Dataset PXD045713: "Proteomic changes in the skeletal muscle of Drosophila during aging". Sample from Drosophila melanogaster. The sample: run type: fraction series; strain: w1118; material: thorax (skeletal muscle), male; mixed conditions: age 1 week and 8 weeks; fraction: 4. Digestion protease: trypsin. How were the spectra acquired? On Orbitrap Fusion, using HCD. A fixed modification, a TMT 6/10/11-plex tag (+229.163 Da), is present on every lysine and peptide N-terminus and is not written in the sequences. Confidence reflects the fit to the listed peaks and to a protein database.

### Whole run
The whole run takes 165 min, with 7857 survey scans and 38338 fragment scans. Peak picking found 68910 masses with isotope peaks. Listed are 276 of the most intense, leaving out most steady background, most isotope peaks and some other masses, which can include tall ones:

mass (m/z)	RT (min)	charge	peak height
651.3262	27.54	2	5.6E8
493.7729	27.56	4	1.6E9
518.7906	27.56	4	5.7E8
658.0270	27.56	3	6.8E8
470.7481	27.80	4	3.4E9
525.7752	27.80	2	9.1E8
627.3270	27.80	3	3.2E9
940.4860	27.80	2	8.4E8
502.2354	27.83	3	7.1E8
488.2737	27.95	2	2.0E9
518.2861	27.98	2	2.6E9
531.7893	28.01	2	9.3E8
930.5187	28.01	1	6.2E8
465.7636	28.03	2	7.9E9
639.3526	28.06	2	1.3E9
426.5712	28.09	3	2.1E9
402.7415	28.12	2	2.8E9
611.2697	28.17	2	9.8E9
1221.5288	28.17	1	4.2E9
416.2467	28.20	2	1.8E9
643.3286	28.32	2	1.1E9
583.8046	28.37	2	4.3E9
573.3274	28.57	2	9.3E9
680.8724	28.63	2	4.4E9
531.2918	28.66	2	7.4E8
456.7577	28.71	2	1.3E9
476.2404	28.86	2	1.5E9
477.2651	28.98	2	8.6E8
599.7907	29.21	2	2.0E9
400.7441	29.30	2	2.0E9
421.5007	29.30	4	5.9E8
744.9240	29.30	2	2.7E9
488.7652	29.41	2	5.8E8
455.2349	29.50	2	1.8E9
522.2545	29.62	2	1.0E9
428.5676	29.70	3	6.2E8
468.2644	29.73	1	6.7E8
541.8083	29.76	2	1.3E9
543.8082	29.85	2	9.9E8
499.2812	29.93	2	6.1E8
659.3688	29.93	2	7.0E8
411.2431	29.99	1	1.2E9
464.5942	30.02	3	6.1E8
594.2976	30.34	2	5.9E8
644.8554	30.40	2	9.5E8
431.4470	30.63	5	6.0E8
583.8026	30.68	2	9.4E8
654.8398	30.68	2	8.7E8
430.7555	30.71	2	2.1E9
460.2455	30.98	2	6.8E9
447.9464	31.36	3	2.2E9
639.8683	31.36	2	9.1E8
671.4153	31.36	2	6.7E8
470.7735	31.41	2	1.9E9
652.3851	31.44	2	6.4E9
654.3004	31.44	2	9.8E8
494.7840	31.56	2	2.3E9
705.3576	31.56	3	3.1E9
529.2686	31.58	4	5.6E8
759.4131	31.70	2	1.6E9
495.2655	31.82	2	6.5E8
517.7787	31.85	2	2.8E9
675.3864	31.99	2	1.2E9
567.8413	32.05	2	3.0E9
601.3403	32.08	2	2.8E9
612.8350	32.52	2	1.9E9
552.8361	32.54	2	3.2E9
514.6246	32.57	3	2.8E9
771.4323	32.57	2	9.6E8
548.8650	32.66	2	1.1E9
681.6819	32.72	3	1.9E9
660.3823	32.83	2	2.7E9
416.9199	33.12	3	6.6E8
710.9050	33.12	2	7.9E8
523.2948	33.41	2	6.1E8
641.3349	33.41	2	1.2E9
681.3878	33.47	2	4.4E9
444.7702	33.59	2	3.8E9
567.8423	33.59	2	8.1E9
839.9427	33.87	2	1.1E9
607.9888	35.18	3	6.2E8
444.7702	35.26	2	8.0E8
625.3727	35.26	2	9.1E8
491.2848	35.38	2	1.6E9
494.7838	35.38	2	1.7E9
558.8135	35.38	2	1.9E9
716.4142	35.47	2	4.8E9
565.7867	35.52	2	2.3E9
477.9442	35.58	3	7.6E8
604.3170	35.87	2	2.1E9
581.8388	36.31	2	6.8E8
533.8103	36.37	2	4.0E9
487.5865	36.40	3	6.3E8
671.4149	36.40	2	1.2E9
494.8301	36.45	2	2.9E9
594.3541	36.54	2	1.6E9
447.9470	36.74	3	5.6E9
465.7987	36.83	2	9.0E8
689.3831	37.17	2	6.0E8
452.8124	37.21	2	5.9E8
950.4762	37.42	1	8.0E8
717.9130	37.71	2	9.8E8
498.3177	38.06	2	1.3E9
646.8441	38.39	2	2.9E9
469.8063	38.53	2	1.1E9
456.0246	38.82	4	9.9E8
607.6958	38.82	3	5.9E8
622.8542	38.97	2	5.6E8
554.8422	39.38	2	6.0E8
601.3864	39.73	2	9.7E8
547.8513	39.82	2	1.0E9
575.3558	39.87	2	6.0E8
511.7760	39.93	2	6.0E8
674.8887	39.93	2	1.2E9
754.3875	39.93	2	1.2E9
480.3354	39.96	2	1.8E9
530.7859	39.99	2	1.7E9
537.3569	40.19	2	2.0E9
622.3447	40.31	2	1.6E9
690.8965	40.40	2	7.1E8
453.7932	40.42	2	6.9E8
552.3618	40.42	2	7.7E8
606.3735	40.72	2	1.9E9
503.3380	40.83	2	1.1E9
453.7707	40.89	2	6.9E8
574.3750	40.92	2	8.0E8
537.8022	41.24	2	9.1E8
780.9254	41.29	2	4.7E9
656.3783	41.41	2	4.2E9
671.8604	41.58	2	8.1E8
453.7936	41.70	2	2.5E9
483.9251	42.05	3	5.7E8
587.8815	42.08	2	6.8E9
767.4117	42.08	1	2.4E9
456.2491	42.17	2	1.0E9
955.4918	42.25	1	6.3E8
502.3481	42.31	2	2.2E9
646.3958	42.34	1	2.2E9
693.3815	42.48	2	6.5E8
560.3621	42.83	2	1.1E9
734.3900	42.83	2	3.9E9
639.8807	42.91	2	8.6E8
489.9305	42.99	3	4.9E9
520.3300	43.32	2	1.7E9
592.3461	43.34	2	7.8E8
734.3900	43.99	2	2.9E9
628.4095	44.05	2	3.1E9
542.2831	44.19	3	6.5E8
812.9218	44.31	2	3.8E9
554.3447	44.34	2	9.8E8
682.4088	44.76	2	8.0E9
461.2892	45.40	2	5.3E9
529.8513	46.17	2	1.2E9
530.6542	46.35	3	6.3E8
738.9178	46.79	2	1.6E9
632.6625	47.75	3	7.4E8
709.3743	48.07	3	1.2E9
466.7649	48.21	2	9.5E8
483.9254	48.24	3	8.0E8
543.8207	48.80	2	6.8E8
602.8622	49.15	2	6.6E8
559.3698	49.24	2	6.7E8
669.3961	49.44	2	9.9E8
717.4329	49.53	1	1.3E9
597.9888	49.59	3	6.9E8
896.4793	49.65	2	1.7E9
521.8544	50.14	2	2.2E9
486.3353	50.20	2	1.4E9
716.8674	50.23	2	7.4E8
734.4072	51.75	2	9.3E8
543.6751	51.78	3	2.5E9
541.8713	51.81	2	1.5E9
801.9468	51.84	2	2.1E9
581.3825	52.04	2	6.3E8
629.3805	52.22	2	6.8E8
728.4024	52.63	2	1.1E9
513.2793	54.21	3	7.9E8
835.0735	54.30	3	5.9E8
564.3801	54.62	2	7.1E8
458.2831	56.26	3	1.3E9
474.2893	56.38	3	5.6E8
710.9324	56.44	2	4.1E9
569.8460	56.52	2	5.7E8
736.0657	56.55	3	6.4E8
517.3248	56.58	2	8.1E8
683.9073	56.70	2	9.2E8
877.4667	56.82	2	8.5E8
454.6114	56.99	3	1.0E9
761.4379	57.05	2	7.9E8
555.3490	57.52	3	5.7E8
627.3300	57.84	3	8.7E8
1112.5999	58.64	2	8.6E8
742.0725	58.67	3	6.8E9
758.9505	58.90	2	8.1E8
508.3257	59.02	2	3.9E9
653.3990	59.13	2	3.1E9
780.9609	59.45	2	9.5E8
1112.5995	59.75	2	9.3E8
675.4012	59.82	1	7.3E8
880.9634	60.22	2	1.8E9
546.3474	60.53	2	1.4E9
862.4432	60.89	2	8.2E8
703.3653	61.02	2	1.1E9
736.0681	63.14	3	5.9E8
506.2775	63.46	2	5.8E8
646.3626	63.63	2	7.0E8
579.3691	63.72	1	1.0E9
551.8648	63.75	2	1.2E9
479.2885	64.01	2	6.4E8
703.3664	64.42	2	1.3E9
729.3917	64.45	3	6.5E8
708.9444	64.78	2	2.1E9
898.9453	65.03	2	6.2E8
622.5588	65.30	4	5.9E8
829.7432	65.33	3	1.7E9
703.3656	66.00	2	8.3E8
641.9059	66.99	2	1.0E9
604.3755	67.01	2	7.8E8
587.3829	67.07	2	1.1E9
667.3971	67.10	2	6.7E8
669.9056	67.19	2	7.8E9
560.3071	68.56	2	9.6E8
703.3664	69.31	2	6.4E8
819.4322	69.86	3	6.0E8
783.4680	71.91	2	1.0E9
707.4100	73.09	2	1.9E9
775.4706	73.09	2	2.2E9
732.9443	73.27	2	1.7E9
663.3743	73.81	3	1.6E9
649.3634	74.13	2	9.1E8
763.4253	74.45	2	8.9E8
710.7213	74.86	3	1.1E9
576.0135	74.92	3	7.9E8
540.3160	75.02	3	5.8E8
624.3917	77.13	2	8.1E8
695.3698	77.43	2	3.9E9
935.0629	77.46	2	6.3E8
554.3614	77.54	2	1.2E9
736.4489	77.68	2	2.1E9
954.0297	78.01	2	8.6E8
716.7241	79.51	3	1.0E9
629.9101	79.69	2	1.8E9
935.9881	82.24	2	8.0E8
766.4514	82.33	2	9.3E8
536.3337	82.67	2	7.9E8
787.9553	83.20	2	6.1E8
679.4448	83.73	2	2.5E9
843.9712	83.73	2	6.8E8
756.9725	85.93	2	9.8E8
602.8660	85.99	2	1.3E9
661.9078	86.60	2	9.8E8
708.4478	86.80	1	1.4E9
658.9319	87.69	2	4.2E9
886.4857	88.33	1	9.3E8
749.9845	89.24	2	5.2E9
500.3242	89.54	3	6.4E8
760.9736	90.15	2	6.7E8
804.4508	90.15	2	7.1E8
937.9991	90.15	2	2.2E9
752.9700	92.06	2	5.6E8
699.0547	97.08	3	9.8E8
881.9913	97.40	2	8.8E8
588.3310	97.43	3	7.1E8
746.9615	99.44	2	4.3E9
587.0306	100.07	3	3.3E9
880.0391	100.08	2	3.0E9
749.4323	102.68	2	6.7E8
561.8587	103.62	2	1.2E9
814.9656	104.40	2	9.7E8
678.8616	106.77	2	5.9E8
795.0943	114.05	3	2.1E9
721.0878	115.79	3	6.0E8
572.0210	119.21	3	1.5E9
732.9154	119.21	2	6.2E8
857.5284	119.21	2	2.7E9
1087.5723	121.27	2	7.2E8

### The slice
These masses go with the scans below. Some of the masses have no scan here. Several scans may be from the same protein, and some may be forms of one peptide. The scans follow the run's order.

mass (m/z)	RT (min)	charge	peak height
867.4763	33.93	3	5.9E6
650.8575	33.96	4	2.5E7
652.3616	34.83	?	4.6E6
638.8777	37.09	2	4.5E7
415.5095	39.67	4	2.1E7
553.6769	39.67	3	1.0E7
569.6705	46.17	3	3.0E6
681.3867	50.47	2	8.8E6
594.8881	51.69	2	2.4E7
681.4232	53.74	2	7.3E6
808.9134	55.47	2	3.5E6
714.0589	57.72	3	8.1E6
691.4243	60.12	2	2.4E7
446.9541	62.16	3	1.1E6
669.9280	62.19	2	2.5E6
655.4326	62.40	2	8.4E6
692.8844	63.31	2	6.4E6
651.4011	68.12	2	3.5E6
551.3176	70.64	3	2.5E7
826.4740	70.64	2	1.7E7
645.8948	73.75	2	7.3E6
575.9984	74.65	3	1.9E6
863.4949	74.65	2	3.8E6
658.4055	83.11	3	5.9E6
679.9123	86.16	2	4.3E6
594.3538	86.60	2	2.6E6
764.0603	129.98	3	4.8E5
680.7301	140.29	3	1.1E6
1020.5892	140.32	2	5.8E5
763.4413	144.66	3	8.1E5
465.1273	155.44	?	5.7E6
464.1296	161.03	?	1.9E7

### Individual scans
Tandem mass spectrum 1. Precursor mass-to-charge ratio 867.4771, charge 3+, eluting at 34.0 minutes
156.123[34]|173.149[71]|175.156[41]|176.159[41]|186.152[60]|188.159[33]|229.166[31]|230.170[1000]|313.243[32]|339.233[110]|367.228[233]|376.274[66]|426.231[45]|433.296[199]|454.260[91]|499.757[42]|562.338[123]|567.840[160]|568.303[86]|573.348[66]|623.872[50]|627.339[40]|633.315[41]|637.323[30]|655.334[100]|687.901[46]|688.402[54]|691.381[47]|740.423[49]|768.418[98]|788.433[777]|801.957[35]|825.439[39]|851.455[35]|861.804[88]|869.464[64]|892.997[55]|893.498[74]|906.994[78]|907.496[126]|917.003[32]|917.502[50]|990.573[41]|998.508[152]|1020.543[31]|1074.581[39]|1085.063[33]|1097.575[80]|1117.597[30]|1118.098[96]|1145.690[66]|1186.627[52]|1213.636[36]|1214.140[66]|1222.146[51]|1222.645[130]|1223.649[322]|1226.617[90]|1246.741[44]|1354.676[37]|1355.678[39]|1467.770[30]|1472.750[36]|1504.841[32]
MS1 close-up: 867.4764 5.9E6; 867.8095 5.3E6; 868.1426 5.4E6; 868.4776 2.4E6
Ion assignments: 376.274 y1 +K, 433.296 y2 +G, 562.338 y3 +E, 691.381 y4 +E, 788.433 y5 +P, 1145.690 y6 +K, 573.348 y6 2+, 1246.741 y7 +T, 623.872 y7 2+, 687.901 y8 2+ +Q, 801.957 y10 2+ +VE, 917.003 y12 2+ +TE, 1117.597 y16 2+, 367.228 b1 +H, 454.260 b2 +S, 568.303 b3 +N, 655.334 b4 +S, 768.418 b5 +L, 869.464 b6 +T, 998.508 b7 +E, 499.757 b7 2+, 1097.575 b8 +V, 1226.617 b9 +E, 1354.676 b10 +Q, 906.994 b12 2+ +TK, 637.323 b4-H2O, 851.455 b6-H2O, 426.231 b6-H2O 2+, 339.233 a1, 627.339 a4, 740.423 a5, 861.804 prec-NH3 3+, 230.170 cleaved tag, 688.402 y8 2+ M+1, 907.496 b12 2+ M+1, 917.502 y12 2+ M+1, 1355.678 b10 M+1
First choice: HSNSLTEVEQTKPEEGK
How sure: 99%
Alternatives: none

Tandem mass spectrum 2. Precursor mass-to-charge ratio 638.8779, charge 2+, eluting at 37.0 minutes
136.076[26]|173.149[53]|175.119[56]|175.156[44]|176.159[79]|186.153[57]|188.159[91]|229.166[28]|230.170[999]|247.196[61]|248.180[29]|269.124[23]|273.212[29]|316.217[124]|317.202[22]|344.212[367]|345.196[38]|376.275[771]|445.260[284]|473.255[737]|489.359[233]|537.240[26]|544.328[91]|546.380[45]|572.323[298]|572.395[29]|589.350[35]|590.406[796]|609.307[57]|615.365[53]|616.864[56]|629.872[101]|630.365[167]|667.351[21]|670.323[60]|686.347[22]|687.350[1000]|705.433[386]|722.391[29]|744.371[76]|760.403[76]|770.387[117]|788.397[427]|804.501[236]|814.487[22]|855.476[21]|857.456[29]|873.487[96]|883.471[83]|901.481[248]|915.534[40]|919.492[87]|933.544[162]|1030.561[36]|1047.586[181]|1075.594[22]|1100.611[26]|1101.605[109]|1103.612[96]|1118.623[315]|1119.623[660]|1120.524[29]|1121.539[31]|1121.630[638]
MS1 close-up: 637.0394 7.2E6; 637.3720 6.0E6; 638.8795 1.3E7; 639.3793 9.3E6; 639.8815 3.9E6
Ion assignments: 376.275 y1 +K, 489.359 y2 +I, 590.406 y3 +T, 705.433 y4 +D, 804.501 y5 +V, 933.544 y6 +E, 344.212 b1 +N, 473.255 b2 +E, 572.323 b3 +V, 687.350 b4 +D, 788.397 b5 +T, 901.481 b6 +I, 572.395 y3-H2O, 915.534 y6-H2O, 670.323 b4-NH3, 770.387 b5-H2O, 883.471 b6-H2O, 316.217 a1, 445.260 a2, 544.328 a3, 760.403 a5, 873.487 a6, 629.872 prec-H2O 2+, 630.365 prec-NH3 2+, 230.170 cleaved tag
First choice: NEVDTIK
How sure: 99%
Alternatives: none

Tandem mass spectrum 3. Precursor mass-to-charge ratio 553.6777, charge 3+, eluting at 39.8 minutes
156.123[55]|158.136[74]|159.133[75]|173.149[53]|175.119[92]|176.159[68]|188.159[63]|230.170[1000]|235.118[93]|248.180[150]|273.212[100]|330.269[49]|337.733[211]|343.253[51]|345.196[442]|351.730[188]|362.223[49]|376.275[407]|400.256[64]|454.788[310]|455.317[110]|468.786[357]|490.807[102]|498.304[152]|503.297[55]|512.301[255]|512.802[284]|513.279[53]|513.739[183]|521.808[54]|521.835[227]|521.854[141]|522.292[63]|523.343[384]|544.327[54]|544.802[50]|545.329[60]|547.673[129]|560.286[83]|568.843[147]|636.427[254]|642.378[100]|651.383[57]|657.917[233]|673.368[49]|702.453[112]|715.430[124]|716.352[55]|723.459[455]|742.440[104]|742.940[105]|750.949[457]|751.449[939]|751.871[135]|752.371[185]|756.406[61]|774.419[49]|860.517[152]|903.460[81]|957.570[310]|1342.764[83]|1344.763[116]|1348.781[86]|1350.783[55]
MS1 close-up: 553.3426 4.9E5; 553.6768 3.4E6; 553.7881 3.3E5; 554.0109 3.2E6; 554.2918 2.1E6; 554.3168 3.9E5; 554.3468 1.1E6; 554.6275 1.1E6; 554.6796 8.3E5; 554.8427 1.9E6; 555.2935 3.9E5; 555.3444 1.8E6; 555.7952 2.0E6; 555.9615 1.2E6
Ion assignments: 376.275 y1 +K, 523.343 y2 +F, 636.427 y3 +L, 723.459 y4 +S, 860.517 y5 +H, 957.570 y6 +P, 657.917 y7 2+ +K, 345.196 b1 +D, 702.453 b2 +K, 351.730 b2 2+, 400.256 b3 2+ +P, 468.786 b4 2+ +H, 512.301 b5 2+ +S, 568.843 b6 2+ +L, 642.378 b7 2+ +F, 503.297 b5-H2O 2+, 547.673 prec-H2O 3+, 230.170 cleaved tag, 512.802 b5 2+ M+1
First choice: DKPHSLFK
How sure: 99%
Alternatives: none

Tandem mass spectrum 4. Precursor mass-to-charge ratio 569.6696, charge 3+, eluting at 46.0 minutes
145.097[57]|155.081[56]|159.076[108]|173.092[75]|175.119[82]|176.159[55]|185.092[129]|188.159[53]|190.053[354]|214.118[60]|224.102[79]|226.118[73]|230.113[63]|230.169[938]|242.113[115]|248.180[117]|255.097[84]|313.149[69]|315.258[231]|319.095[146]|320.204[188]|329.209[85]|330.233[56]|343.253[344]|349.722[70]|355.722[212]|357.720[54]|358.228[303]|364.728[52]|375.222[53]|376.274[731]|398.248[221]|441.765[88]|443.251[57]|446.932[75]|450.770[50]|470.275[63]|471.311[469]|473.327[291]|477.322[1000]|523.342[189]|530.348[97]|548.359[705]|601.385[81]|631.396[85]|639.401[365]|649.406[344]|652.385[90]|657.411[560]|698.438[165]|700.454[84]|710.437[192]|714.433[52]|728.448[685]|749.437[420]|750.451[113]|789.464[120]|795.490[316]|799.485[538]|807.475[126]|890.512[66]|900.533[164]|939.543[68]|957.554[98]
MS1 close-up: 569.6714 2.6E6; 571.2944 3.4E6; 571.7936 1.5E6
Ion assignments: 376.274 y1 +K, 477.322 y2 +T, 548.359 y3 +A, 649.406 y4 +T, 750.451 y5 +T, 807.475 y6 +G, 358.228 b1 +Q, 471.311 b2 +L, 657.411 b4 +VS, 728.448 b5 +A, 799.485 b6 +A, 900.533 b7 +T, 957.554 b8 +G, 530.348 y3-H2O, 631.396 y4-H2O, 789.464 y6-H2O, 890.512 y7-H2O, 639.401 b4-H2O, 710.437 b5-H2O, 939.543 b8-H2O, 330.233 a1, 700.454 a5, 145.097 internal AT-CO, 155.081 internal AT-H2O, 159.076 internal SA, 173.092 internal AT, 230.113 internal SAA, 230.169 cleaved tag
First choice: QLVSAATGTTATK
How sure: 99%
Alternatives: none

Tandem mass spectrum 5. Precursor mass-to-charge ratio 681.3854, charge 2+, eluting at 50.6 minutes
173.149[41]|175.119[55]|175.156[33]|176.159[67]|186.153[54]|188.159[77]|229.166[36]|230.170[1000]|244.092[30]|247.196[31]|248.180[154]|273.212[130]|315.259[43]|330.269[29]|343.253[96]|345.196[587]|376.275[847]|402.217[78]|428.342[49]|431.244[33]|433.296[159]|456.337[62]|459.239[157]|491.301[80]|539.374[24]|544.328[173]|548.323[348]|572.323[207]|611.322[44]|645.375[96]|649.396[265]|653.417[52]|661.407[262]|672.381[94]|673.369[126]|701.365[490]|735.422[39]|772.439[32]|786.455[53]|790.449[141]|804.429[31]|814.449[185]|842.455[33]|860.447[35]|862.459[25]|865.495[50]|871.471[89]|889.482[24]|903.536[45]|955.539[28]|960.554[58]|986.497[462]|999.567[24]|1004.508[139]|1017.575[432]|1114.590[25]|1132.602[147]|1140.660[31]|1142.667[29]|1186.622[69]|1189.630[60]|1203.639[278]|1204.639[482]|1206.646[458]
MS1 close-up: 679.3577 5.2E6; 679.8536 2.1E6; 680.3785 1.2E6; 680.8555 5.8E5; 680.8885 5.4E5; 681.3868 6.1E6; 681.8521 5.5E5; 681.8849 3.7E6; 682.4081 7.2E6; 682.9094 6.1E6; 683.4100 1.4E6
Ion assignments: 376.275 y1 +K, 491.301 y2 +D, 548.323 y3 +G, 661.407 y4 +L, 790.449 y5 +E, 903.536 y6 +L, 960.554 y7 +G, 1017.575 y8 +G, 345.196 b1 +D, 402.217 b2 +G, 459.239 b3 +G, 572.323 b4 +L, 701.365 b5 +E, 814.449 b6 +L, 871.471 b7 +G, 986.497 b8 +D, 772.439 y5-H2O, 999.567 y8-H2O, 431.244 a3, 544.328 a4, 673.369 a5, 786.455 a6, 672.381 prec-H2O 2+, 230.170 cleaved tag
First choice: DGGLELGDK
How sure: 99%
Alternatives: none

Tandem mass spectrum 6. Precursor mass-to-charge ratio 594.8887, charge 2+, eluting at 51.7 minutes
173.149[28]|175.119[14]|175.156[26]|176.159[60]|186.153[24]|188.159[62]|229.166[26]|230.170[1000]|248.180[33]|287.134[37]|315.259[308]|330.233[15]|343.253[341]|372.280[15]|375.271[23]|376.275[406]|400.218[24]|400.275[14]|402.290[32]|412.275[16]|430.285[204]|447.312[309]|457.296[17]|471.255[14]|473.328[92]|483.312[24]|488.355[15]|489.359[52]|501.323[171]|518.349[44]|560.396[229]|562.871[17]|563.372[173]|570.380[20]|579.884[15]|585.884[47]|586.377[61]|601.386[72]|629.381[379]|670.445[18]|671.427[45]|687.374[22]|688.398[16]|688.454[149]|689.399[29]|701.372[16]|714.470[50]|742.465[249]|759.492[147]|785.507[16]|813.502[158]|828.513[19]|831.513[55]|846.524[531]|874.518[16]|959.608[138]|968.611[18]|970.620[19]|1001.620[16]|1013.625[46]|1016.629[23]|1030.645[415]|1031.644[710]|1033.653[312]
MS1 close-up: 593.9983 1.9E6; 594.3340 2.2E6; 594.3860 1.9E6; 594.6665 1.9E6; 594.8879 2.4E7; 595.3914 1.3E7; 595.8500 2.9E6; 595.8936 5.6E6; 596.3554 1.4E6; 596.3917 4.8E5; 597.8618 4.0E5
Ion assignments: 376.275 y1 +K, 447.312 y2 +A, 560.396 y3 +L, 688.454 y4 +Q, 759.492 y5 +A, 846.524 y6 +S, 343.253 b1 +I, 430.285 b2 +S, 501.323 b3 +A, 629.381 b4 +Q, 742.465 b5 +L, 813.502 b6 +A, 670.445 y4-H2O, 671.427 y4-NH3, 828.513 y6-H2O, 412.275 b2-H2O, 483.312 b3-H2O, 315.259 a1, 402.290 a2, 473.328 a3, 601.386 a4, 714.470 a5, 785.507 a6, 585.884 prec-H2O 2+, 586.377 prec-NH3 2+, 287.134 internal SAQ, 400.218 internal SAQL, 230.170 cleaved tag
First choice: ISAQLAK
How sure: 99%
Alternatives: none

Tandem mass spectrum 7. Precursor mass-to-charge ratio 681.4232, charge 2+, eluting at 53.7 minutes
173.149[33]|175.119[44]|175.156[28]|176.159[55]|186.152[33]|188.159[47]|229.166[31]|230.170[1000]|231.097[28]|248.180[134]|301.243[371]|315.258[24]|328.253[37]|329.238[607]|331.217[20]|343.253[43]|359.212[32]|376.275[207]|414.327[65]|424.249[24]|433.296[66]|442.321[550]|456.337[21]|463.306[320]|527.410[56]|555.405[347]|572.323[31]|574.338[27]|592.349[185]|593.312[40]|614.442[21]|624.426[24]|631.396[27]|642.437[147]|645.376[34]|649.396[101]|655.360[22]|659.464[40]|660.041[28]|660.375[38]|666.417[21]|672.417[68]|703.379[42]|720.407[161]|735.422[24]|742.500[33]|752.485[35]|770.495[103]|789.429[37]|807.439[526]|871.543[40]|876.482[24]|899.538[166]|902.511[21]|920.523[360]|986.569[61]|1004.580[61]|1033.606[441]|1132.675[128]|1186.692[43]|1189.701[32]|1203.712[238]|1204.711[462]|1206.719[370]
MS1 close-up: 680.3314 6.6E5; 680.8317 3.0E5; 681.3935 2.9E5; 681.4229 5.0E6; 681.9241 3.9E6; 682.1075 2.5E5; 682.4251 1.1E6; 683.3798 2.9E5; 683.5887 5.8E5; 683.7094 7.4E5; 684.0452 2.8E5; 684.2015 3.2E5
Ion assignments: 376.275 y1 +K, 463.306 y2 +S, 592.349 y3 +E, 720.407 y4 +Q, 807.439 y5 +S, 920.523 y6 +L, 1033.606 y7 +L, 329.238 b1 +V, 442.321 b2 +L, 555.405 b3 +L, 642.437 b4 +S, 770.495 b5 +Q, 899.538 b6 +E, 986.569 b7 +S, 574.338 y3-H2O, 703.379 y4-NH3, 789.429 y5-H2O, 902.511 y6-H2O, 624.426 b4-H2O, 752.485 b5-H2O, 301.243 a1, 414.327 a2, 527.410 a3, 614.442 a4, 742.500 a5, 871.543 a6, 672.417 prec-H2O 2+, 230.170 cleaved tag
First choice: VLLSQESK
How sure: 99%
Alternatives: none

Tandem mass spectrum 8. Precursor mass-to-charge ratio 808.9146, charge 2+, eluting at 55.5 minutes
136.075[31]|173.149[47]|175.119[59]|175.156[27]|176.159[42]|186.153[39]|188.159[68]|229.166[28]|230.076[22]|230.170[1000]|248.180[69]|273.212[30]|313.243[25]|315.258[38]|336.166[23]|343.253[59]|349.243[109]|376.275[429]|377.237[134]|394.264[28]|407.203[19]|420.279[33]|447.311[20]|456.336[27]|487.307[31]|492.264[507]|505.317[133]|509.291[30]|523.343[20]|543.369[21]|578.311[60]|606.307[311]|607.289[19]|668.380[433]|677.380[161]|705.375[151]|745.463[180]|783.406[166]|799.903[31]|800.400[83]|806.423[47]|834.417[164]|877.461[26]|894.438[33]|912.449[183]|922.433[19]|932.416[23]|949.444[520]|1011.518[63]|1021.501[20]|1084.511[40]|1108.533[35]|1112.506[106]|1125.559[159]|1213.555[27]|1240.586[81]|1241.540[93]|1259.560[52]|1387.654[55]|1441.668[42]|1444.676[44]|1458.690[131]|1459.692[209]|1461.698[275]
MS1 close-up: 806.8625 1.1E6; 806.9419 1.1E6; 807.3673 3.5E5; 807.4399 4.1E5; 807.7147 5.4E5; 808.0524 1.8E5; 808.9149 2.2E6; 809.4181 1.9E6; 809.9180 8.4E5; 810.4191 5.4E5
Ion assignments: 376.275 y1 +K, 505.317 y2 +E, 668.380 y3 +Y, 783.406 y4 +D, 912.449 y5 +E, 1011.518 y6 +V, 1125.559 y7 +N, 1240.586 y8 +D, 377.237 b1 +F, 492.264 b2 +D, 606.307 b3 +N, 705.375 b4 +V, 834.417 b5 +E, 949.444 b6 +D, 1112.506 b7 +Y, 1241.540 b8 +E, 487.307 y2-H2O, 894.438 y5-H2O, 1108.533 y7-NH3, 932.416 b6-NH3, 349.243 a1, 578.311 a3, 677.380 a4, 806.423 a5, 1084.511 a7, 1213.555 a8, 799.903 prec-H2O 2+, 800.400 prec-NH3 2+, 230.076 internal DN, 136.075 imm Y, 230.170 cleaved tag
First choice: FDNVEDYEK
How sure: 99%
Alternatives: none

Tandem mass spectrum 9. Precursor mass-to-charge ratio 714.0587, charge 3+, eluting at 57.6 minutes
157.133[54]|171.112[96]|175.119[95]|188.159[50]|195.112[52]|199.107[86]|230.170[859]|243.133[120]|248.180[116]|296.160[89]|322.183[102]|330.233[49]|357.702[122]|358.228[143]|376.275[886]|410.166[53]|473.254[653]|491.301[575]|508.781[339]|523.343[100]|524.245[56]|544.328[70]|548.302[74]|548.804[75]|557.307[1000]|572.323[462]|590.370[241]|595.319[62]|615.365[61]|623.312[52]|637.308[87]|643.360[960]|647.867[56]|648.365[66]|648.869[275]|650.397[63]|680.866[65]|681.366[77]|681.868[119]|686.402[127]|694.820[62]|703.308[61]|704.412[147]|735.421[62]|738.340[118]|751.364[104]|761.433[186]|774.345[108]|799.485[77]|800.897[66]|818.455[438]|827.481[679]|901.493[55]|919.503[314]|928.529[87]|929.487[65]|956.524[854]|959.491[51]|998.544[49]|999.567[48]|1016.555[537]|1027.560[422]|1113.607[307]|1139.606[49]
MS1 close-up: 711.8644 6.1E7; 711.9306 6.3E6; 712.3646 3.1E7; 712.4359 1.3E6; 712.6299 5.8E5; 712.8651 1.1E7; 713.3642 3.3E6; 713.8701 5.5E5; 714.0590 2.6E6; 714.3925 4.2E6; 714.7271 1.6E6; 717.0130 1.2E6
Ion assignments: 376.275 y1 +K, 491.301 y2 +D, 590.370 y3 +V, 704.412 y4 +N, 761.433 y5 +G, 818.455 y6 +G, 919.503 y7 +T, 1016.555 y8 +P, 508.781 y8 2+, 1113.607 y9 +P, 557.307 y9 2+, 358.228 b1 +Q, 473.254 b2 +D, 572.323 b3 +V, 643.360 b4 +A, 827.481 b6 +AL, 956.524 b7 +E, 1027.560 b8 +A, 686.402 y4-H2O, 901.493 y7-H2O, 998.544 y8-H2O, 548.302 y9-H2O 2+, 330.233 a1, 544.328 a3, 615.365 a4, 799.485 a6, 928.529 a7, 999.567 a8, 171.112 internal VA, 195.112 internal PP, 199.107 internal PT, 243.133 internal LE, 296.160 internal PPT, 524.245 internal PPTGGN, 230.170 cleaved tag, 548.804 y9-H2O 2+ M+1
First choice: QDVAALEAPPTGGNVDK
How sure: 99%
Alternatives: none

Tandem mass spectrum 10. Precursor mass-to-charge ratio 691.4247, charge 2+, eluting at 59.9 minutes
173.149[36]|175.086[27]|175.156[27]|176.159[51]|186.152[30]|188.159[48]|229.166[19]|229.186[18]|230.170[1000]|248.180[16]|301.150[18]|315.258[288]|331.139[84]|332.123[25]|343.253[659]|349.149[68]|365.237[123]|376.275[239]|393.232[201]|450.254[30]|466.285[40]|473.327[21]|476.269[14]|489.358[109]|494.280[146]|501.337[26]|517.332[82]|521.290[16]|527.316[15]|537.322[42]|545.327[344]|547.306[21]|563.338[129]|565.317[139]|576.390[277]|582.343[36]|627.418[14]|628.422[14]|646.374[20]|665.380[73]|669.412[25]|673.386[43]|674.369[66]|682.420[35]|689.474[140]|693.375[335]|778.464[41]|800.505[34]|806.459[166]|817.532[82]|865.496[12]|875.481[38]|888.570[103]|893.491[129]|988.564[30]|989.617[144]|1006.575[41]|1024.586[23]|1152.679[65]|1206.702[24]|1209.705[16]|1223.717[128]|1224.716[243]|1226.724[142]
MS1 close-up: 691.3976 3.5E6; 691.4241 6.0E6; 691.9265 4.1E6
Ion assignments: 376.275 y1 +K, 489.358 y2 +L, 576.390 y3 +S, 689.474 y4 +I, 817.532 y5 +Q, 888.570 y6 +A, 989.617 y7 +T, 393.232 b1 +Y, 494.280 b2 +T, 565.317 b3 +A, 693.375 b4 +Q, 806.459 b5 +I, 893.491 b6 +S, 1006.575 b7 +L, 800.505 y5-NH3, 476.269 b2-H2O, 547.306 b3-H2O, 875.481 b6-H2O, 988.564 b7-H2O, 365.237 a1, 466.285 a2, 537.322 a3, 665.380 a4, 778.464 a5, 865.496 a6, 682.420 prec-H2O 2+, 301.150 internal TAQ, 230.170 cleaved tag
First choice: YTAQISLK
How sure: 99%
Alternatives: none

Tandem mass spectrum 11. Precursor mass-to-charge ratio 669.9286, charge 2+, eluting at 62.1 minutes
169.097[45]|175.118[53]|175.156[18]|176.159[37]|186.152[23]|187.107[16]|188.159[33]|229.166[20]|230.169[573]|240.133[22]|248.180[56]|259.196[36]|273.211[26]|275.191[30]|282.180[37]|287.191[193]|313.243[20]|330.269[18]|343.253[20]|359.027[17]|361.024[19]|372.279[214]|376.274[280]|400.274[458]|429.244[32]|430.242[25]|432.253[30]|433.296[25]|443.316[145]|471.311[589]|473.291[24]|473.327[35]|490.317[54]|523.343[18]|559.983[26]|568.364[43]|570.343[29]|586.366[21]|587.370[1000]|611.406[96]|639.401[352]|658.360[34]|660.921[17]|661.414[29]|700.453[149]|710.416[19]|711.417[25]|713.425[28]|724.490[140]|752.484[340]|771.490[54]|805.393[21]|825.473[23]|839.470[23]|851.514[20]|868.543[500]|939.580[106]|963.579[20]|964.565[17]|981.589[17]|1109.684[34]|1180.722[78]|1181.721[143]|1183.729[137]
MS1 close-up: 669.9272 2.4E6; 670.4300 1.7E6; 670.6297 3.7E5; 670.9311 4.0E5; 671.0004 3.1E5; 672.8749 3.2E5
Ion assignments: 376.274 y1 +K, 490.317 y2 +N, 587.370 y3 +P, 700.453 y4 +L, 771.490 y5 +A, 868.543 y6 +P, 939.580 y7 +A, 287.191 b1 +G, 400.274 b2 +L, 471.311 b3 +A, 568.364 b4 +P, 639.401 b5 +A, 752.484 b6 +L, 963.579 b8 +PN, 473.291 y2-NH3, 570.343 y3-NH3, 851.514 y6-NH3, 259.196 a1, 372.279 a2, 443.316 a3, 611.406 a5, 724.490 a6, 660.921 prec-H2O 2+, 661.414 prec-NH3 2+, 169.097 internal AP, 240.133 internal APA, 282.180 internal LAP, 230.169 cleaved tag
First choice: GLAPALPNK
How sure: 99%
Alternatives: none

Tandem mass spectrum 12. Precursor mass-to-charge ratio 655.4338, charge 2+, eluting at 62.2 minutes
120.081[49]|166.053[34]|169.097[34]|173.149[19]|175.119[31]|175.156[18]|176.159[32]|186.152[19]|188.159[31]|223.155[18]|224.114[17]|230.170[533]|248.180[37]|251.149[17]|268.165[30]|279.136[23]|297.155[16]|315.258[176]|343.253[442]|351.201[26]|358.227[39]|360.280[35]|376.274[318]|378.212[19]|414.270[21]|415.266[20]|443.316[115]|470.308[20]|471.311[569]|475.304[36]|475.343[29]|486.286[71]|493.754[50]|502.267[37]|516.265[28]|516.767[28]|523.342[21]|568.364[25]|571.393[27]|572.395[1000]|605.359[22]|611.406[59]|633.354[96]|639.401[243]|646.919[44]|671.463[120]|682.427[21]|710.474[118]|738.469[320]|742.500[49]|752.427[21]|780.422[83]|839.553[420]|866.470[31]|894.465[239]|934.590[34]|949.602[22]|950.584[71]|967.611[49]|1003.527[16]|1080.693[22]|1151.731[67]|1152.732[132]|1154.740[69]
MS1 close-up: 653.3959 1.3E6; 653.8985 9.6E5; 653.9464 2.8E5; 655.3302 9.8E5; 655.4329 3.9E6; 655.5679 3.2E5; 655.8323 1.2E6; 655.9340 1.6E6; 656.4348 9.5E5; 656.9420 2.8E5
Ion assignments: 376.274 y1 +K, 475.343 y2 +V, 572.395 y3 +P, 742.500 y5 +LG, 839.553 y6 +P, 358.227 b1 +Q, 471.311 b2 +L, 568.364 b3 +P, 738.469 b5 +LG, 934.590 b7 +PV, 611.406 y4-H2O, 443.316 a2, 710.474 a5, 646.919 prec-NH3 2+, 268.165 internal PLG, 230.170 cleaved tag
First choice: QLPLGPVK
How sure: 80%
Alternatives: none

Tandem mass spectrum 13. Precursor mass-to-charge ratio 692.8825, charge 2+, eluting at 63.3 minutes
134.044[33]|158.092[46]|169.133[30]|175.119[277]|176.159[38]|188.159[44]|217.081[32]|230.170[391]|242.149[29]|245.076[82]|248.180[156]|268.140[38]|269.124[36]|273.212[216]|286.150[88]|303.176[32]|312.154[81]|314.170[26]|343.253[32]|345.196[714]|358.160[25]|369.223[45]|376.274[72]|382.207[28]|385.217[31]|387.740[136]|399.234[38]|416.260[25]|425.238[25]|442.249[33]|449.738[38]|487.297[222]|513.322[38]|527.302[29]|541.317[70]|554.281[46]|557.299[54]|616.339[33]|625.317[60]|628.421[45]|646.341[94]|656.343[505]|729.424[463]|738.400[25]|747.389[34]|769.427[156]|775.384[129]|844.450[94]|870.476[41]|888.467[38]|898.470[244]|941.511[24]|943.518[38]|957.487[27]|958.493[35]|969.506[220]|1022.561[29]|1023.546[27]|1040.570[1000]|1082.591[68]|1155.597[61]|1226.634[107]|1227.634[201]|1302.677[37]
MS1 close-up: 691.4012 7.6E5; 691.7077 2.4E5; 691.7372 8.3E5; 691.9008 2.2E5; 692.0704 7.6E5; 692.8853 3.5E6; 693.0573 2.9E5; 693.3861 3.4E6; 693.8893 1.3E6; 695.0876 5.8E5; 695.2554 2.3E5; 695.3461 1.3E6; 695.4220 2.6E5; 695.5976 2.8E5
Ion assignments: 175.119 y1 +R, 303.176 y2 +Q, 416.260 y3 +L, 487.297 y4 +A, 616.339 y5 +E, 729.424 y6 +L, 844.450 y7 +D, 943.518 y8 +V, 1040.570 y9 +P, 345.196 b1 +D, 442.249 b2 +P, 541.317 b3 +V, 656.343 b4 +D, 769.427 b5 +L, 898.470 b6 +E, 969.506 b7 +A, 1082.591 b8 +L, 158.092 y1-NH3, 286.150 y2-NH3, 399.234 y3-NH3, 1022.561 y9-H2O, 1023.546 y9-NH3, 513.322 a3, 870.476 a6, 941.511 a7, 242.149 internal LQ, 312.154 internal PVD, 314.170 internal LEA, 358.160 internal DLE, 425.238 internal PVDL, 554.281 internal PVDLE, 625.317 internal PVDLEA, 230.170 cleaved tag
First choice: DPVDLEALQR
How sure: 99%
Alternatives: none

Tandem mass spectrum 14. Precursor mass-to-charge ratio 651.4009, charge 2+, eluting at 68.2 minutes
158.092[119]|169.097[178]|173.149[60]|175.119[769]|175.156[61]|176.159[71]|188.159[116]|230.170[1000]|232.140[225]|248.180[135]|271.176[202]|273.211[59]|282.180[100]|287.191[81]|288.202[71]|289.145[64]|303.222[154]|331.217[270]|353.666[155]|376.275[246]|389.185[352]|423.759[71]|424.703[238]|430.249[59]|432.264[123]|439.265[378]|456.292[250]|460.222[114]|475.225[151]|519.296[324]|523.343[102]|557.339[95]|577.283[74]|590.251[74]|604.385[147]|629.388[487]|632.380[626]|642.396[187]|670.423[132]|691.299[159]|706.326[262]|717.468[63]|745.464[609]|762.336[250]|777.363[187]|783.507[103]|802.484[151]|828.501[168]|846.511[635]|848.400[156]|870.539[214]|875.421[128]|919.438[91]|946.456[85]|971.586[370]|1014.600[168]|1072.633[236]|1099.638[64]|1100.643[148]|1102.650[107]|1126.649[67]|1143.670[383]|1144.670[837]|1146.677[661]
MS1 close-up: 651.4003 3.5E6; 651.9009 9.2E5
Ion assignments: 175.119 y1 +R, 288.202 y2 +L, 456.292 y4 +PA, 557.339 y5 +T, 670.423 y6 +L, 783.507 y7 +L, 870.539 y8 +S, 971.586 y9 +T, 331.217 b1 +T, 432.264 b2 +T, 519.296 b3 +S, 632.380 b4 +L, 745.464 b5 +L, 846.511 b6 +T, 1014.600 b8 +PA, 158.092 y1-NH3, 271.176 y2-NH3, 439.265 y4-NH3, 828.501 b6-H2O, 303.222 a1, 604.385 a4, 717.468 a5, 642.396 prec-H2O 2+, 169.097 internal PA, 282.180 internal PAL, 230.170 cleaved tag
First choice: TTSLLTPALR
How sure: 99%
Alternatives: none

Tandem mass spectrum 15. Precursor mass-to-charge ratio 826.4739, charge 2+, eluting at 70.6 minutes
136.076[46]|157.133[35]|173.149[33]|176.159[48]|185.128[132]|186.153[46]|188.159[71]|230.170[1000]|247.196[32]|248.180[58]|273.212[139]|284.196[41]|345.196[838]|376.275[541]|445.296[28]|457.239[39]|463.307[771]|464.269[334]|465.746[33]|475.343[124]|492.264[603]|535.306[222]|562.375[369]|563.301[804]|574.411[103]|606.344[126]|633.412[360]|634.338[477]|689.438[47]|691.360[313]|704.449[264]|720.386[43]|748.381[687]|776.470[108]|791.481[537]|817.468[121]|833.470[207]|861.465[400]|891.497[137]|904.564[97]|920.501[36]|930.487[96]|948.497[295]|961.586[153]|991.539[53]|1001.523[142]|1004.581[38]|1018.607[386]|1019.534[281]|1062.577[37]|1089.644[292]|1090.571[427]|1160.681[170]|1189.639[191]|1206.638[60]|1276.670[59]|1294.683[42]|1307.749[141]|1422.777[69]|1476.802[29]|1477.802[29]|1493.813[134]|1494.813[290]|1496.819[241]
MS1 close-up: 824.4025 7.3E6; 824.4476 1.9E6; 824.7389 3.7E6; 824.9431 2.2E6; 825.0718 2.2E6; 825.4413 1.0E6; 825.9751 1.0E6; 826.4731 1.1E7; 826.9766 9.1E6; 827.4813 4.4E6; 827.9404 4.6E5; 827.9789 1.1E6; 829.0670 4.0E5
Ion assignments: 376.275 y1 +K, 463.307 y2 +S, 562.375 y3 +V, 633.412 y4 +A, 704.449 y5 +A, 791.481 y6 +S, 904.564 y7 +I, 961.586 y8 +G, 1018.607 y9 +G, 1089.644 y10 +A, 1160.681 y11 +A, 1307.749 y12 +F, 345.196 b1 +D, 492.264 b2 +F, 563.301 b3 +A, 634.338 b4 +A, 691.360 b5 +G, 748.381 b6 +G, 861.465 b7 +I, 948.497 b8 +S, 1019.534 b9 +A, 1090.571 b10 +A, 1189.639 b11 +V, 1276.670 b12 +S, 445.296 y2-H2O, 930.487 b8-H2O, 1001.523 b9-H2O, 464.269 a2, 535.306 a3, 606.344 a4, 720.386 a6, 833.470 a7, 920.501 a8, 991.539 a9, 1062.577 a10, 817.468 prec-H2O 2+, 230.170 cleaved tag
First choice: DFAAGGISAAVSK
How sure: 99%
Alternatives: none

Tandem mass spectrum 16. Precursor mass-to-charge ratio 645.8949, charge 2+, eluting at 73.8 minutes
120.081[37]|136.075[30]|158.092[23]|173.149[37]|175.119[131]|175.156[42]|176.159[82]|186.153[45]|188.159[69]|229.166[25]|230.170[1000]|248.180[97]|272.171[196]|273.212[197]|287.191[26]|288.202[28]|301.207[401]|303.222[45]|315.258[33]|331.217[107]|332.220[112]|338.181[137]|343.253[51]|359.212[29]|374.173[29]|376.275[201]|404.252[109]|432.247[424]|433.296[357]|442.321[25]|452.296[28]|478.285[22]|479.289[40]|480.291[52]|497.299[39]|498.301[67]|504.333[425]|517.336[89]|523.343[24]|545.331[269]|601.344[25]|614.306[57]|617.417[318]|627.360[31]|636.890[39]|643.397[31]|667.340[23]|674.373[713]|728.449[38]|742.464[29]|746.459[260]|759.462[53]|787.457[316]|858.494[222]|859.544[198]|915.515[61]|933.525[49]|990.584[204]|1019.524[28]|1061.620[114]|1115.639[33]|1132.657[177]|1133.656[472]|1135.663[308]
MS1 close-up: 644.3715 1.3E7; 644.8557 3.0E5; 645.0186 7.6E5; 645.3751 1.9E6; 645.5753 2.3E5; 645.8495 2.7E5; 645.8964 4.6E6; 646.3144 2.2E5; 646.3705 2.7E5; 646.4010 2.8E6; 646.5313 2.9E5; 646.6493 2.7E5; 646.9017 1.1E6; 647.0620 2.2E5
Ion assignments: 376.275 y1 +K, 433.296 y2 +G, 504.333 y3 +A, 617.417 y4 +I, 746.459 y5 +E, 859.544 y6 +L, 990.584 y7 +M, 301.207 b1 +A, 432.247 b2 +M, 545.331 b3 +L, 674.373 b4 +E, 787.457 b5 +I, 858.494 b6 +A, 915.515 b7 +G, 728.449 y5-H2O, 273.212 a1, 404.252 a2, 517.336 a3, 759.462 a5, 636.890 prec-H2O 2+, 374.173 internal MLE, 230.170 cleaved tag
First choice: AMLEIAGK
How sure: 99%
Alternatives: none

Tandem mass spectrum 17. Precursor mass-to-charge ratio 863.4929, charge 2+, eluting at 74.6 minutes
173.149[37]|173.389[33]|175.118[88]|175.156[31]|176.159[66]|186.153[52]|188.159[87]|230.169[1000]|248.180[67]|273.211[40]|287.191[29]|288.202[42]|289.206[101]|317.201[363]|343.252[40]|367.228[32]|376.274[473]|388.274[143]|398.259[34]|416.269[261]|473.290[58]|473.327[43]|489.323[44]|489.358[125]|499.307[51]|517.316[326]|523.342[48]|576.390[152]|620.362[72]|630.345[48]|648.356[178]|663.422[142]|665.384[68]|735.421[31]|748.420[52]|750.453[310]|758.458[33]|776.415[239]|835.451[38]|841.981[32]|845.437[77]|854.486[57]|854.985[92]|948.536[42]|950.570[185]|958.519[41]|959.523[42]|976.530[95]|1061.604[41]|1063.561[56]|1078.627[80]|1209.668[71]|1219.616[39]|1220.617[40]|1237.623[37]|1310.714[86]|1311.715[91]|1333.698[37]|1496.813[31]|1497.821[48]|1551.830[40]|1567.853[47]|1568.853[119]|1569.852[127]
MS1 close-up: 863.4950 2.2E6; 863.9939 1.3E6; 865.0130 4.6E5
Ion assignments: 376.274 y1 +K, 489.358 y2 +L, 576.390 y3 +S, 663.422 y4 +S, 750.453 y5 +S, 950.570 y7 +SI, 1078.627 y8 +Q, 1209.668 y9 +M, 1310.714 y10 +T, 317.201 b1 +S, 416.269 b2 +V, 517.316 b3 +T, 648.356 b4 +M, 776.415 b5 +Q, 976.530 b7 +SI, 1063.561 b8 +S, 1237.623 b10 +SS, 1061.604 y8-NH3, 398.259 b2-H2O, 499.307 b3-H2O, 630.345 b4-H2O, 845.437 b6-H2O, 958.519 b7-H2O, 1219.616 b10-H2O, 289.206 a1, 388.274 a2, 489.323 a3, 620.362 a4, 748.420 a5, 948.536 a7, 854.486 prec-H2O 2+, 854.985 prec-NH3 2+, 230.169 cleaved tag, 959.523 b7-H2O M+1, 1220.617 b10-H2O M+1, 1311.715 y10 M+1
First choice: SVTMQSISSSLK
How sure: 99%
Alternatives: none

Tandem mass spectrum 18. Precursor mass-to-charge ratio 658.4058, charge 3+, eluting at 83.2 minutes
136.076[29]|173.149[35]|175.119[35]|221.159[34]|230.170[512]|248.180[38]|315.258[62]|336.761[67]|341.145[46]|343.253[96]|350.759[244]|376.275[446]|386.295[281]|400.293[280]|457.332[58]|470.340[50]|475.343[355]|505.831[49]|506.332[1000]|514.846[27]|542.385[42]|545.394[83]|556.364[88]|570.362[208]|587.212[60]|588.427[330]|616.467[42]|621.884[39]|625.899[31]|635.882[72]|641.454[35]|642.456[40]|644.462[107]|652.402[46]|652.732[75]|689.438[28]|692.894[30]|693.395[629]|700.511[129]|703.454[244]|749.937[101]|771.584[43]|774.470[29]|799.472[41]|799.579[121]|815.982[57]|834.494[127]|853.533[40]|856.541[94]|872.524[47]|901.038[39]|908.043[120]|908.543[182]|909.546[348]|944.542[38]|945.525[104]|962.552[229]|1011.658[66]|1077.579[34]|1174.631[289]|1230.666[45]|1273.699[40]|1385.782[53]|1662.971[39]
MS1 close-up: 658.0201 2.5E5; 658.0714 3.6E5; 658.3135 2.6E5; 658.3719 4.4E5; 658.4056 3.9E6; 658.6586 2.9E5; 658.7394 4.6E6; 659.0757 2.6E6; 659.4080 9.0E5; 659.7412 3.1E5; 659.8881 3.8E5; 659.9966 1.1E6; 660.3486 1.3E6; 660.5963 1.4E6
Ion assignments: 376.275 y1 +K, 475.343 y2 +V, 588.427 y3 +I, 703.454 y4 +D, 834.494 y5 +M, 962.552 y6 +Q, 1077.579 y7 +D, 1174.631 y8 +P, 1273.699 y9 +V, 815.982 y10 2+ +K, 343.253 b1 +L, 700.511 b2 +K, 350.759 b2 2+, 799.579 b3 +V, 400.293 b3 2+, 1011.658 b5 +PD, 506.332 b5 2+, 570.362 b6 2+ +Q, 635.882 b7 2+ +M, 1385.782 b8 +D, 693.395 b8 2+, 749.937 b9 2+ +I, 799.472 b10 2+ +V, 457.332 y2-H2O, 944.542 y6-H2O, 945.525 y6-NH3, 315.258 a1, 771.584 a3, 652.402 prec-H2O 3+, 652.732 prec-NH3 3+, 341.145 internal PDQ, 587.212 internal PDQMD, 230.170 cleaved tag
First choice: LKVPDQMDIVK
How sure: 99%
Alternatives: none

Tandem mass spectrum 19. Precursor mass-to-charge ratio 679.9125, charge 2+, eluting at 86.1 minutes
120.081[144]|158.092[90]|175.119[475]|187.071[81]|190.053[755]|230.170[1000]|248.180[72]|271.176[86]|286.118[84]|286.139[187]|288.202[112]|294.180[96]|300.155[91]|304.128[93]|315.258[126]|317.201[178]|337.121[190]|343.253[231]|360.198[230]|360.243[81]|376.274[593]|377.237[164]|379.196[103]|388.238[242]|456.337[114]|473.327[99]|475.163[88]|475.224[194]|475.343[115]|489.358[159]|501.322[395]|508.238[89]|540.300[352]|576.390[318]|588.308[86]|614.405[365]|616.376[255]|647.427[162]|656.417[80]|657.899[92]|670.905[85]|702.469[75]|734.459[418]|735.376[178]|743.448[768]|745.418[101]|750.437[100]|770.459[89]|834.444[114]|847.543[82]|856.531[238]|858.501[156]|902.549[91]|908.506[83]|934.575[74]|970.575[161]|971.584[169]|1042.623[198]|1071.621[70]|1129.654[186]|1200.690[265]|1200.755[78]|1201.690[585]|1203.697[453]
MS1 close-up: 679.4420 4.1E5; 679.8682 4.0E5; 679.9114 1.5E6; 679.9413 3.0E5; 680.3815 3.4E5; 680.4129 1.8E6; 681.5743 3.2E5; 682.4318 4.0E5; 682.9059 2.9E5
Ion assignments: 175.119 y1 +R, 288.202 y2 +L, 616.376 y5 +LNT, 745.418 y6 +E, 858.501 y7 +L, 971.584 y8 +L, 1042.623 y9 +A, 317.201 b1 +S, 388.238 b2 +A, 501.322 b3 +L, 614.405 b4 +L, 743.448 b5 +E, 856.531 b6 +L, 970.575 b7 +N, 1071.621 b8 +T, 158.092 y1-NH3, 271.176 y2-NH3, 360.243 a2, 473.327 a3, 670.905 prec-H2O 2+, 230.170 cleaved tag
First choice: SALLELNTLR
How sure: 99%
Alternatives: none

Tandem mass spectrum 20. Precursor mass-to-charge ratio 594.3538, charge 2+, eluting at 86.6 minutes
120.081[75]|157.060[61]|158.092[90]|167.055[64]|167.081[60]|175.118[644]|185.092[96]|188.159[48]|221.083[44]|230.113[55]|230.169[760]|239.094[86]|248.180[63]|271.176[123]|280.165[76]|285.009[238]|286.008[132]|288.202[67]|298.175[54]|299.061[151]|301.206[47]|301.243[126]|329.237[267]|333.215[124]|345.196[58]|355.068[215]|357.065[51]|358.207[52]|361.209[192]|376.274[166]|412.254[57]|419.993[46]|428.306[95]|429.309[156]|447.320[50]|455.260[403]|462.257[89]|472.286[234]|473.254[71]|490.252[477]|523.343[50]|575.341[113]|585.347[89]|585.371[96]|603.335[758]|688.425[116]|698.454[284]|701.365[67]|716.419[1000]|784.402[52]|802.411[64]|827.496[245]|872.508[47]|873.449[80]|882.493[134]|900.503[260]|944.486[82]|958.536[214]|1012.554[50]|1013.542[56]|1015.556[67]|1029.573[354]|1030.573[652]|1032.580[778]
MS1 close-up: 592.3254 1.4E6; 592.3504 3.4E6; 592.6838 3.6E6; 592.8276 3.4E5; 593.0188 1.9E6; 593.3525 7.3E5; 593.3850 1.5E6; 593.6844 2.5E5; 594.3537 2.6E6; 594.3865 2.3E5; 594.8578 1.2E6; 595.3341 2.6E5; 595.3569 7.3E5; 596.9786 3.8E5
Ion assignments: 175.118 y1 +R, 288.202 y2 +I, 472.286 y4 +PS, 585.371 y5 +L, 698.454 y6 +L, 827.496 y7 +E, 361.209 b1 +M, 490.252 b2 +E, 603.335 b3 +L, 716.419 b4 +L, 900.503 b6 +PS, 158.092 y1-NH3, 271.176 y2-NH3, 358.207 y3-NH3, 455.260 y4-NH3, 882.493 b6-H2O, 333.215 a1, 462.257 a2, 575.341 a3, 688.425 a4, 872.508 a6, 585.347 prec-H2O 2+, 167.081 internal PS-H2O, 185.092 internal PS, 280.165 internal LPS-H2O, 298.175 internal LPS, 230.169 cleaved tag
First choice: MELLPSIR
How sure: 99%
Alternatives: none

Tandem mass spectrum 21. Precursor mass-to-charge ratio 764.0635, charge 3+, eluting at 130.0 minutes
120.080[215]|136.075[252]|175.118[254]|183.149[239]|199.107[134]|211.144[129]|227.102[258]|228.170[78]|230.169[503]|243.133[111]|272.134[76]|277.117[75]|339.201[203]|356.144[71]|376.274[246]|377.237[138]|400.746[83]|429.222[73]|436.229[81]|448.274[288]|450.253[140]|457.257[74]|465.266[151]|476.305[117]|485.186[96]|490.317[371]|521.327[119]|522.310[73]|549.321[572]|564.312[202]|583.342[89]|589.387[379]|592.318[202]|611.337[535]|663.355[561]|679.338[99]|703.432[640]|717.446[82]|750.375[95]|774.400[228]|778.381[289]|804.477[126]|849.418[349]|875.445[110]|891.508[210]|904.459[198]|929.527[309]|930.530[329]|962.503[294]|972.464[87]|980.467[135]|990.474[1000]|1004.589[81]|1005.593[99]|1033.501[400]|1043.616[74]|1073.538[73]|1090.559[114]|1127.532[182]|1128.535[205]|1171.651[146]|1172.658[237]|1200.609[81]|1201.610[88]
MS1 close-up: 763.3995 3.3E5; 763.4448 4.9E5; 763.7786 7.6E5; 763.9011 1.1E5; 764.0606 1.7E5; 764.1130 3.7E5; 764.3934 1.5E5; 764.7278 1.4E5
Ion assignments: 175.118 y1 +R, 436.229 y3 +FN, 592.318 y5 +GV, 663.355 y6 +A, 778.381 y7 +D, 849.418 y8 +A, 962.503 y9 +L, 1090.559 y10 +Q, 377.237 b1 +F, 448.274 b2 +A, 611.337 b3 +Y, 774.400 b4 +Y, 875.445 b5 +T, 990.474 b6 +D, 1200.609 b8 +PL, 272.134 y2-NH3, 1073.538 y10-NH3, 750.375 y14-NH3 2+, 972.464 b6-H2O, 583.342 a3, 339.201 internal PLQ, 120.080 imm F, 136.075 imm Y, 230.169 cleaved tag, 1201.610 b8 M+1
First choice: FAYYTDPLQLADAGVFNR
How sure: 99%
Alternatives: none

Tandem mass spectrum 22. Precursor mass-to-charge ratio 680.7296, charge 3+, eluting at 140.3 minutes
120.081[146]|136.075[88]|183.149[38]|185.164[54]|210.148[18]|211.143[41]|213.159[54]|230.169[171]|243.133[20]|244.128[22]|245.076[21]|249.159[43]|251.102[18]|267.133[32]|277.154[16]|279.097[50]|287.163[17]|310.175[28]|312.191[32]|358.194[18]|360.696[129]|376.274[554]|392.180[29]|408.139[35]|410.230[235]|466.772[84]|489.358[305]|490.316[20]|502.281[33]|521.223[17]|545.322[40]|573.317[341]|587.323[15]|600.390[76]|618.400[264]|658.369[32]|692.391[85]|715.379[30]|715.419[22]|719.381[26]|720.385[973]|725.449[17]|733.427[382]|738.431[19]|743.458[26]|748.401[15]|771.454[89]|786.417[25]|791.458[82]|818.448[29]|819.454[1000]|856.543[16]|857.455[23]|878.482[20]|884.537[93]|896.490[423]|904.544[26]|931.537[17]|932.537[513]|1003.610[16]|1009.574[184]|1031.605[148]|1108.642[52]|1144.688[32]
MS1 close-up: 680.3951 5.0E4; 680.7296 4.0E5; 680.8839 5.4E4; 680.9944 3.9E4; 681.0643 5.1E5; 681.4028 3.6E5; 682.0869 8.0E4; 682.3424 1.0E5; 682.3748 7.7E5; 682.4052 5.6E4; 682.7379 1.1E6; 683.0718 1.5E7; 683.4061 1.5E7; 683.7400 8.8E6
Ion assignments: 376.274 y1 +K, 489.358 y2 +I, 618.400 y3 +E, 733.427 y4 +D, 896.490 y5 +Y, 1009.574 y6 +L, 1108.642 y7 +V, 502.281 b4, 573.317 b5 +A, 720.385 b6 +F, 819.454 b7 +V, 932.537 b8 +L, 1031.605 b9 +V, 1144.688 b10 +L, 600.390 y3-H2O, 715.419 y4-H2O, 878.482 y5-H2O, 545.322 a5, 692.391 a6, 791.458 a7, 904.544 a8, 1003.610 a9, 185.164 internal VL-CO, 213.159 internal VL, 243.133 internal EI, 245.076 internal DE, 249.159 internal LY-CO, 251.102 internal YD-CO, 277.154 internal LY, 279.097 internal YD, 392.180 internal LYD, 408.139 internal YDE, 521.223 internal LYDE, 120.081 imm F, 136.075 imm Y, 230.169 cleaved tag
First choice: GTGGAFVLVLYDEIK
How sure: 99%
Alternatives: none

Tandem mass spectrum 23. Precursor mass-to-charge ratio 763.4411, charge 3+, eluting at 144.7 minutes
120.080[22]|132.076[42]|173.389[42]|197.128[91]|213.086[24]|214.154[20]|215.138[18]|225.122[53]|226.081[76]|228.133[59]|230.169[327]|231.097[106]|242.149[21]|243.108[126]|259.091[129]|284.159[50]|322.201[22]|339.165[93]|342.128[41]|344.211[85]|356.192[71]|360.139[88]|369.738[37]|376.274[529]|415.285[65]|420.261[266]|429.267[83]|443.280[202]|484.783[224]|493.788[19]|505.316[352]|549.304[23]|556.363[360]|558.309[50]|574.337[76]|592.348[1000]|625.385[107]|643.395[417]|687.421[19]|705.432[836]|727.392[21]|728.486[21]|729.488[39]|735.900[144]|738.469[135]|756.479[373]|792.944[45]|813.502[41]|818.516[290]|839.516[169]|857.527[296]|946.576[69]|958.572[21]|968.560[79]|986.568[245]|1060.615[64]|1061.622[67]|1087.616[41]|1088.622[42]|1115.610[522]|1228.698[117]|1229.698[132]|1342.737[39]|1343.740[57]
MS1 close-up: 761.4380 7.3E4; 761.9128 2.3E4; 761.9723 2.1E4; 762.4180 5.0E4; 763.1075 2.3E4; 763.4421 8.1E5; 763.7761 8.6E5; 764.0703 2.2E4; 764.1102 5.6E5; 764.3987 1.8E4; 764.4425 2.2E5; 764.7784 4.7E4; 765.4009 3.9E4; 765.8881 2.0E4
Ion assignments: 376.274 y1 +K, 505.316 y2 +E, 592.348 y3 +S, 705.432 y4 +L, 818.516 y5 +L, 946.576 y6 +Q, 1060.615 y7 +N, 344.211 b1 +N, 443.280 b2 +V, 556.363 b3 +L, 643.395 b4 +S, 756.479 b5 +L, 857.527 b6 +T, 986.568 b7 +E, 1115.610 b8 +E, 1228.698 b9 +L, 1342.737 b10 +N, 574.337 y3-H2O, 687.421 y4-H2O, 625.385 b4-H2O, 738.469 b5-H2O, 839.516 b6-H2O, 968.560 b7-H2O, 415.285 a2, 728.486 a5, 958.572 a7, 1087.616 a8, 197.128 internal LT-H2O, 213.086 internal TE-H2O, 214.154 internal QL-CO, 215.138 internal LT, 228.133 internal LN, 231.097 internal TE, 242.149 internal QL, 243.108 internal NQ, 259.091 internal EE, 342.128 internal TEE-H2O, 356.192 internal LNQ, 360.139 internal TEE, 230.169 cleaved tag, 1061.622 y7 M+1, 1088.622 a8 M+1, 1229.698 b9 M+1, 1343.740 b10 M+1
First choice: NVLSLTEELNQLLSEK
How sure: 99%
Alternatives: none

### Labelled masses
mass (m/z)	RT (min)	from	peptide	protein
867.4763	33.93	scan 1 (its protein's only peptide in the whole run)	HSNSLTEVEQTKPEEGK	Gbs-76A (rests on one peptide)
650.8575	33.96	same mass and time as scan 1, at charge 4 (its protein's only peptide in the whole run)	HSNSLTEVEQTKPEEGK	Gbs-76A (rests on one peptide)
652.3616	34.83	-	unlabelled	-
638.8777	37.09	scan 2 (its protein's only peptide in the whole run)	NEVDTIK	mIF2 (rests on one peptide)
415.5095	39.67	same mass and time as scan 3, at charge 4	DKPHSLFK	DnaJ-1
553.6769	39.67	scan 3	DKPHSLFK	DnaJ-1
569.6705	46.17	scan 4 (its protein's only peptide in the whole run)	QLVSAATGTTATK	Nulp1 (rests on one peptide)
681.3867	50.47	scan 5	DGGLELGDK	mor
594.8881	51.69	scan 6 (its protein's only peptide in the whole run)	ISAQLAK	l(2)gl (rests on one peptide)
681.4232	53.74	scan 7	VLLSQESK	Dlg5
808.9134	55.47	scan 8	FDNVEDYEK	r
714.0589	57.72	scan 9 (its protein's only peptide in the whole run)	QDVAALEAPPTGGNVDK	Mi-2 (rests on one peptide)
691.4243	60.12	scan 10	YTAQISLK	DnaJ-1
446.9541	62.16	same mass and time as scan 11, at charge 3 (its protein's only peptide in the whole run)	GLAPALPNK	Pex5 (rests on one peptide)
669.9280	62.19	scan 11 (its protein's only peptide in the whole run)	GLAPALPNK	Pex5 (rests on one peptide)
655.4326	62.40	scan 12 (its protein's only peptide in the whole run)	QLPLGPVK (uncertain)	bbg, if the peptide is right (rests on one peptide)
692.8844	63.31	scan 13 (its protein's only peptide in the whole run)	DPVDLEALQR	Ctu2 (rests on one peptide)
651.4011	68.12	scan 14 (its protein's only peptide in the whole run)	TTSLLTPALR	GEO13385p1 (Q9VV37) (rests on one peptide)
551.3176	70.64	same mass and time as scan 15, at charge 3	DFAAGGISAAVSK	sesB
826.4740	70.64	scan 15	DFAAGGISAAVSK	sesB
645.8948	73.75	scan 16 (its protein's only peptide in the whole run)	AMLEIAGK	MTOR-associated protein MEAK7 (Q9VM22) (rests on one peptide)
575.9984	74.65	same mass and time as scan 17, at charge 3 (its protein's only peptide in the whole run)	SVTMQSISSSLK	Tmep (rests on one peptide)
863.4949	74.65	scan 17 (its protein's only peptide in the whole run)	SVTMQSISSSLK	Tmep (rests on one peptide)
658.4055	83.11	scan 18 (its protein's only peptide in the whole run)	LKVPDQMDIVK	RpS19a (rests on one peptide)
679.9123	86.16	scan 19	SALLELNTLR	Dlg5
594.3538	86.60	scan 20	MELLPSIR	r
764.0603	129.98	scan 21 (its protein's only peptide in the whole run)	FAYYTDPLQLADAGVFNR	GH18971p (Q9W483) (rests on one peptide)
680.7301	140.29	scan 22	GTGGAFVLVLYDEIK	sesB
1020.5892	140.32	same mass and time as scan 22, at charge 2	GTGGAFVLVLYDEIK	sesB
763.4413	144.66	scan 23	NVLSLTEELNQLLSEK	Dlg5
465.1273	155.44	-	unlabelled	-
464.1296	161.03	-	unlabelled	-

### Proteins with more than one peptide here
- Scans 3 and 10: 2 peptides of DnaJ protein homolog 1 (DnaJ-1, Q24133). These scans cover residues 234-241 and 249-256 of its 334 residues.
- Scans 7, 19 and 23: 3 peptides of Discs large 5, isoform A (Dlg5, Q9VKG8). These scans cover residues 82-91 and 222-245 of its 1916 residues.
- Scans 8 and 20: 2 peptides of Multifunctional protein r (r, P05990). These scans cover residues 1340-1347 and 2147-2155 of its 2224 residues.
- Scans 15 and 22: 2 peptides of ADP,ATP carrier protein (sesB, Q26365). These scans cover residues 26-38 and 295-309 of its 312 residues.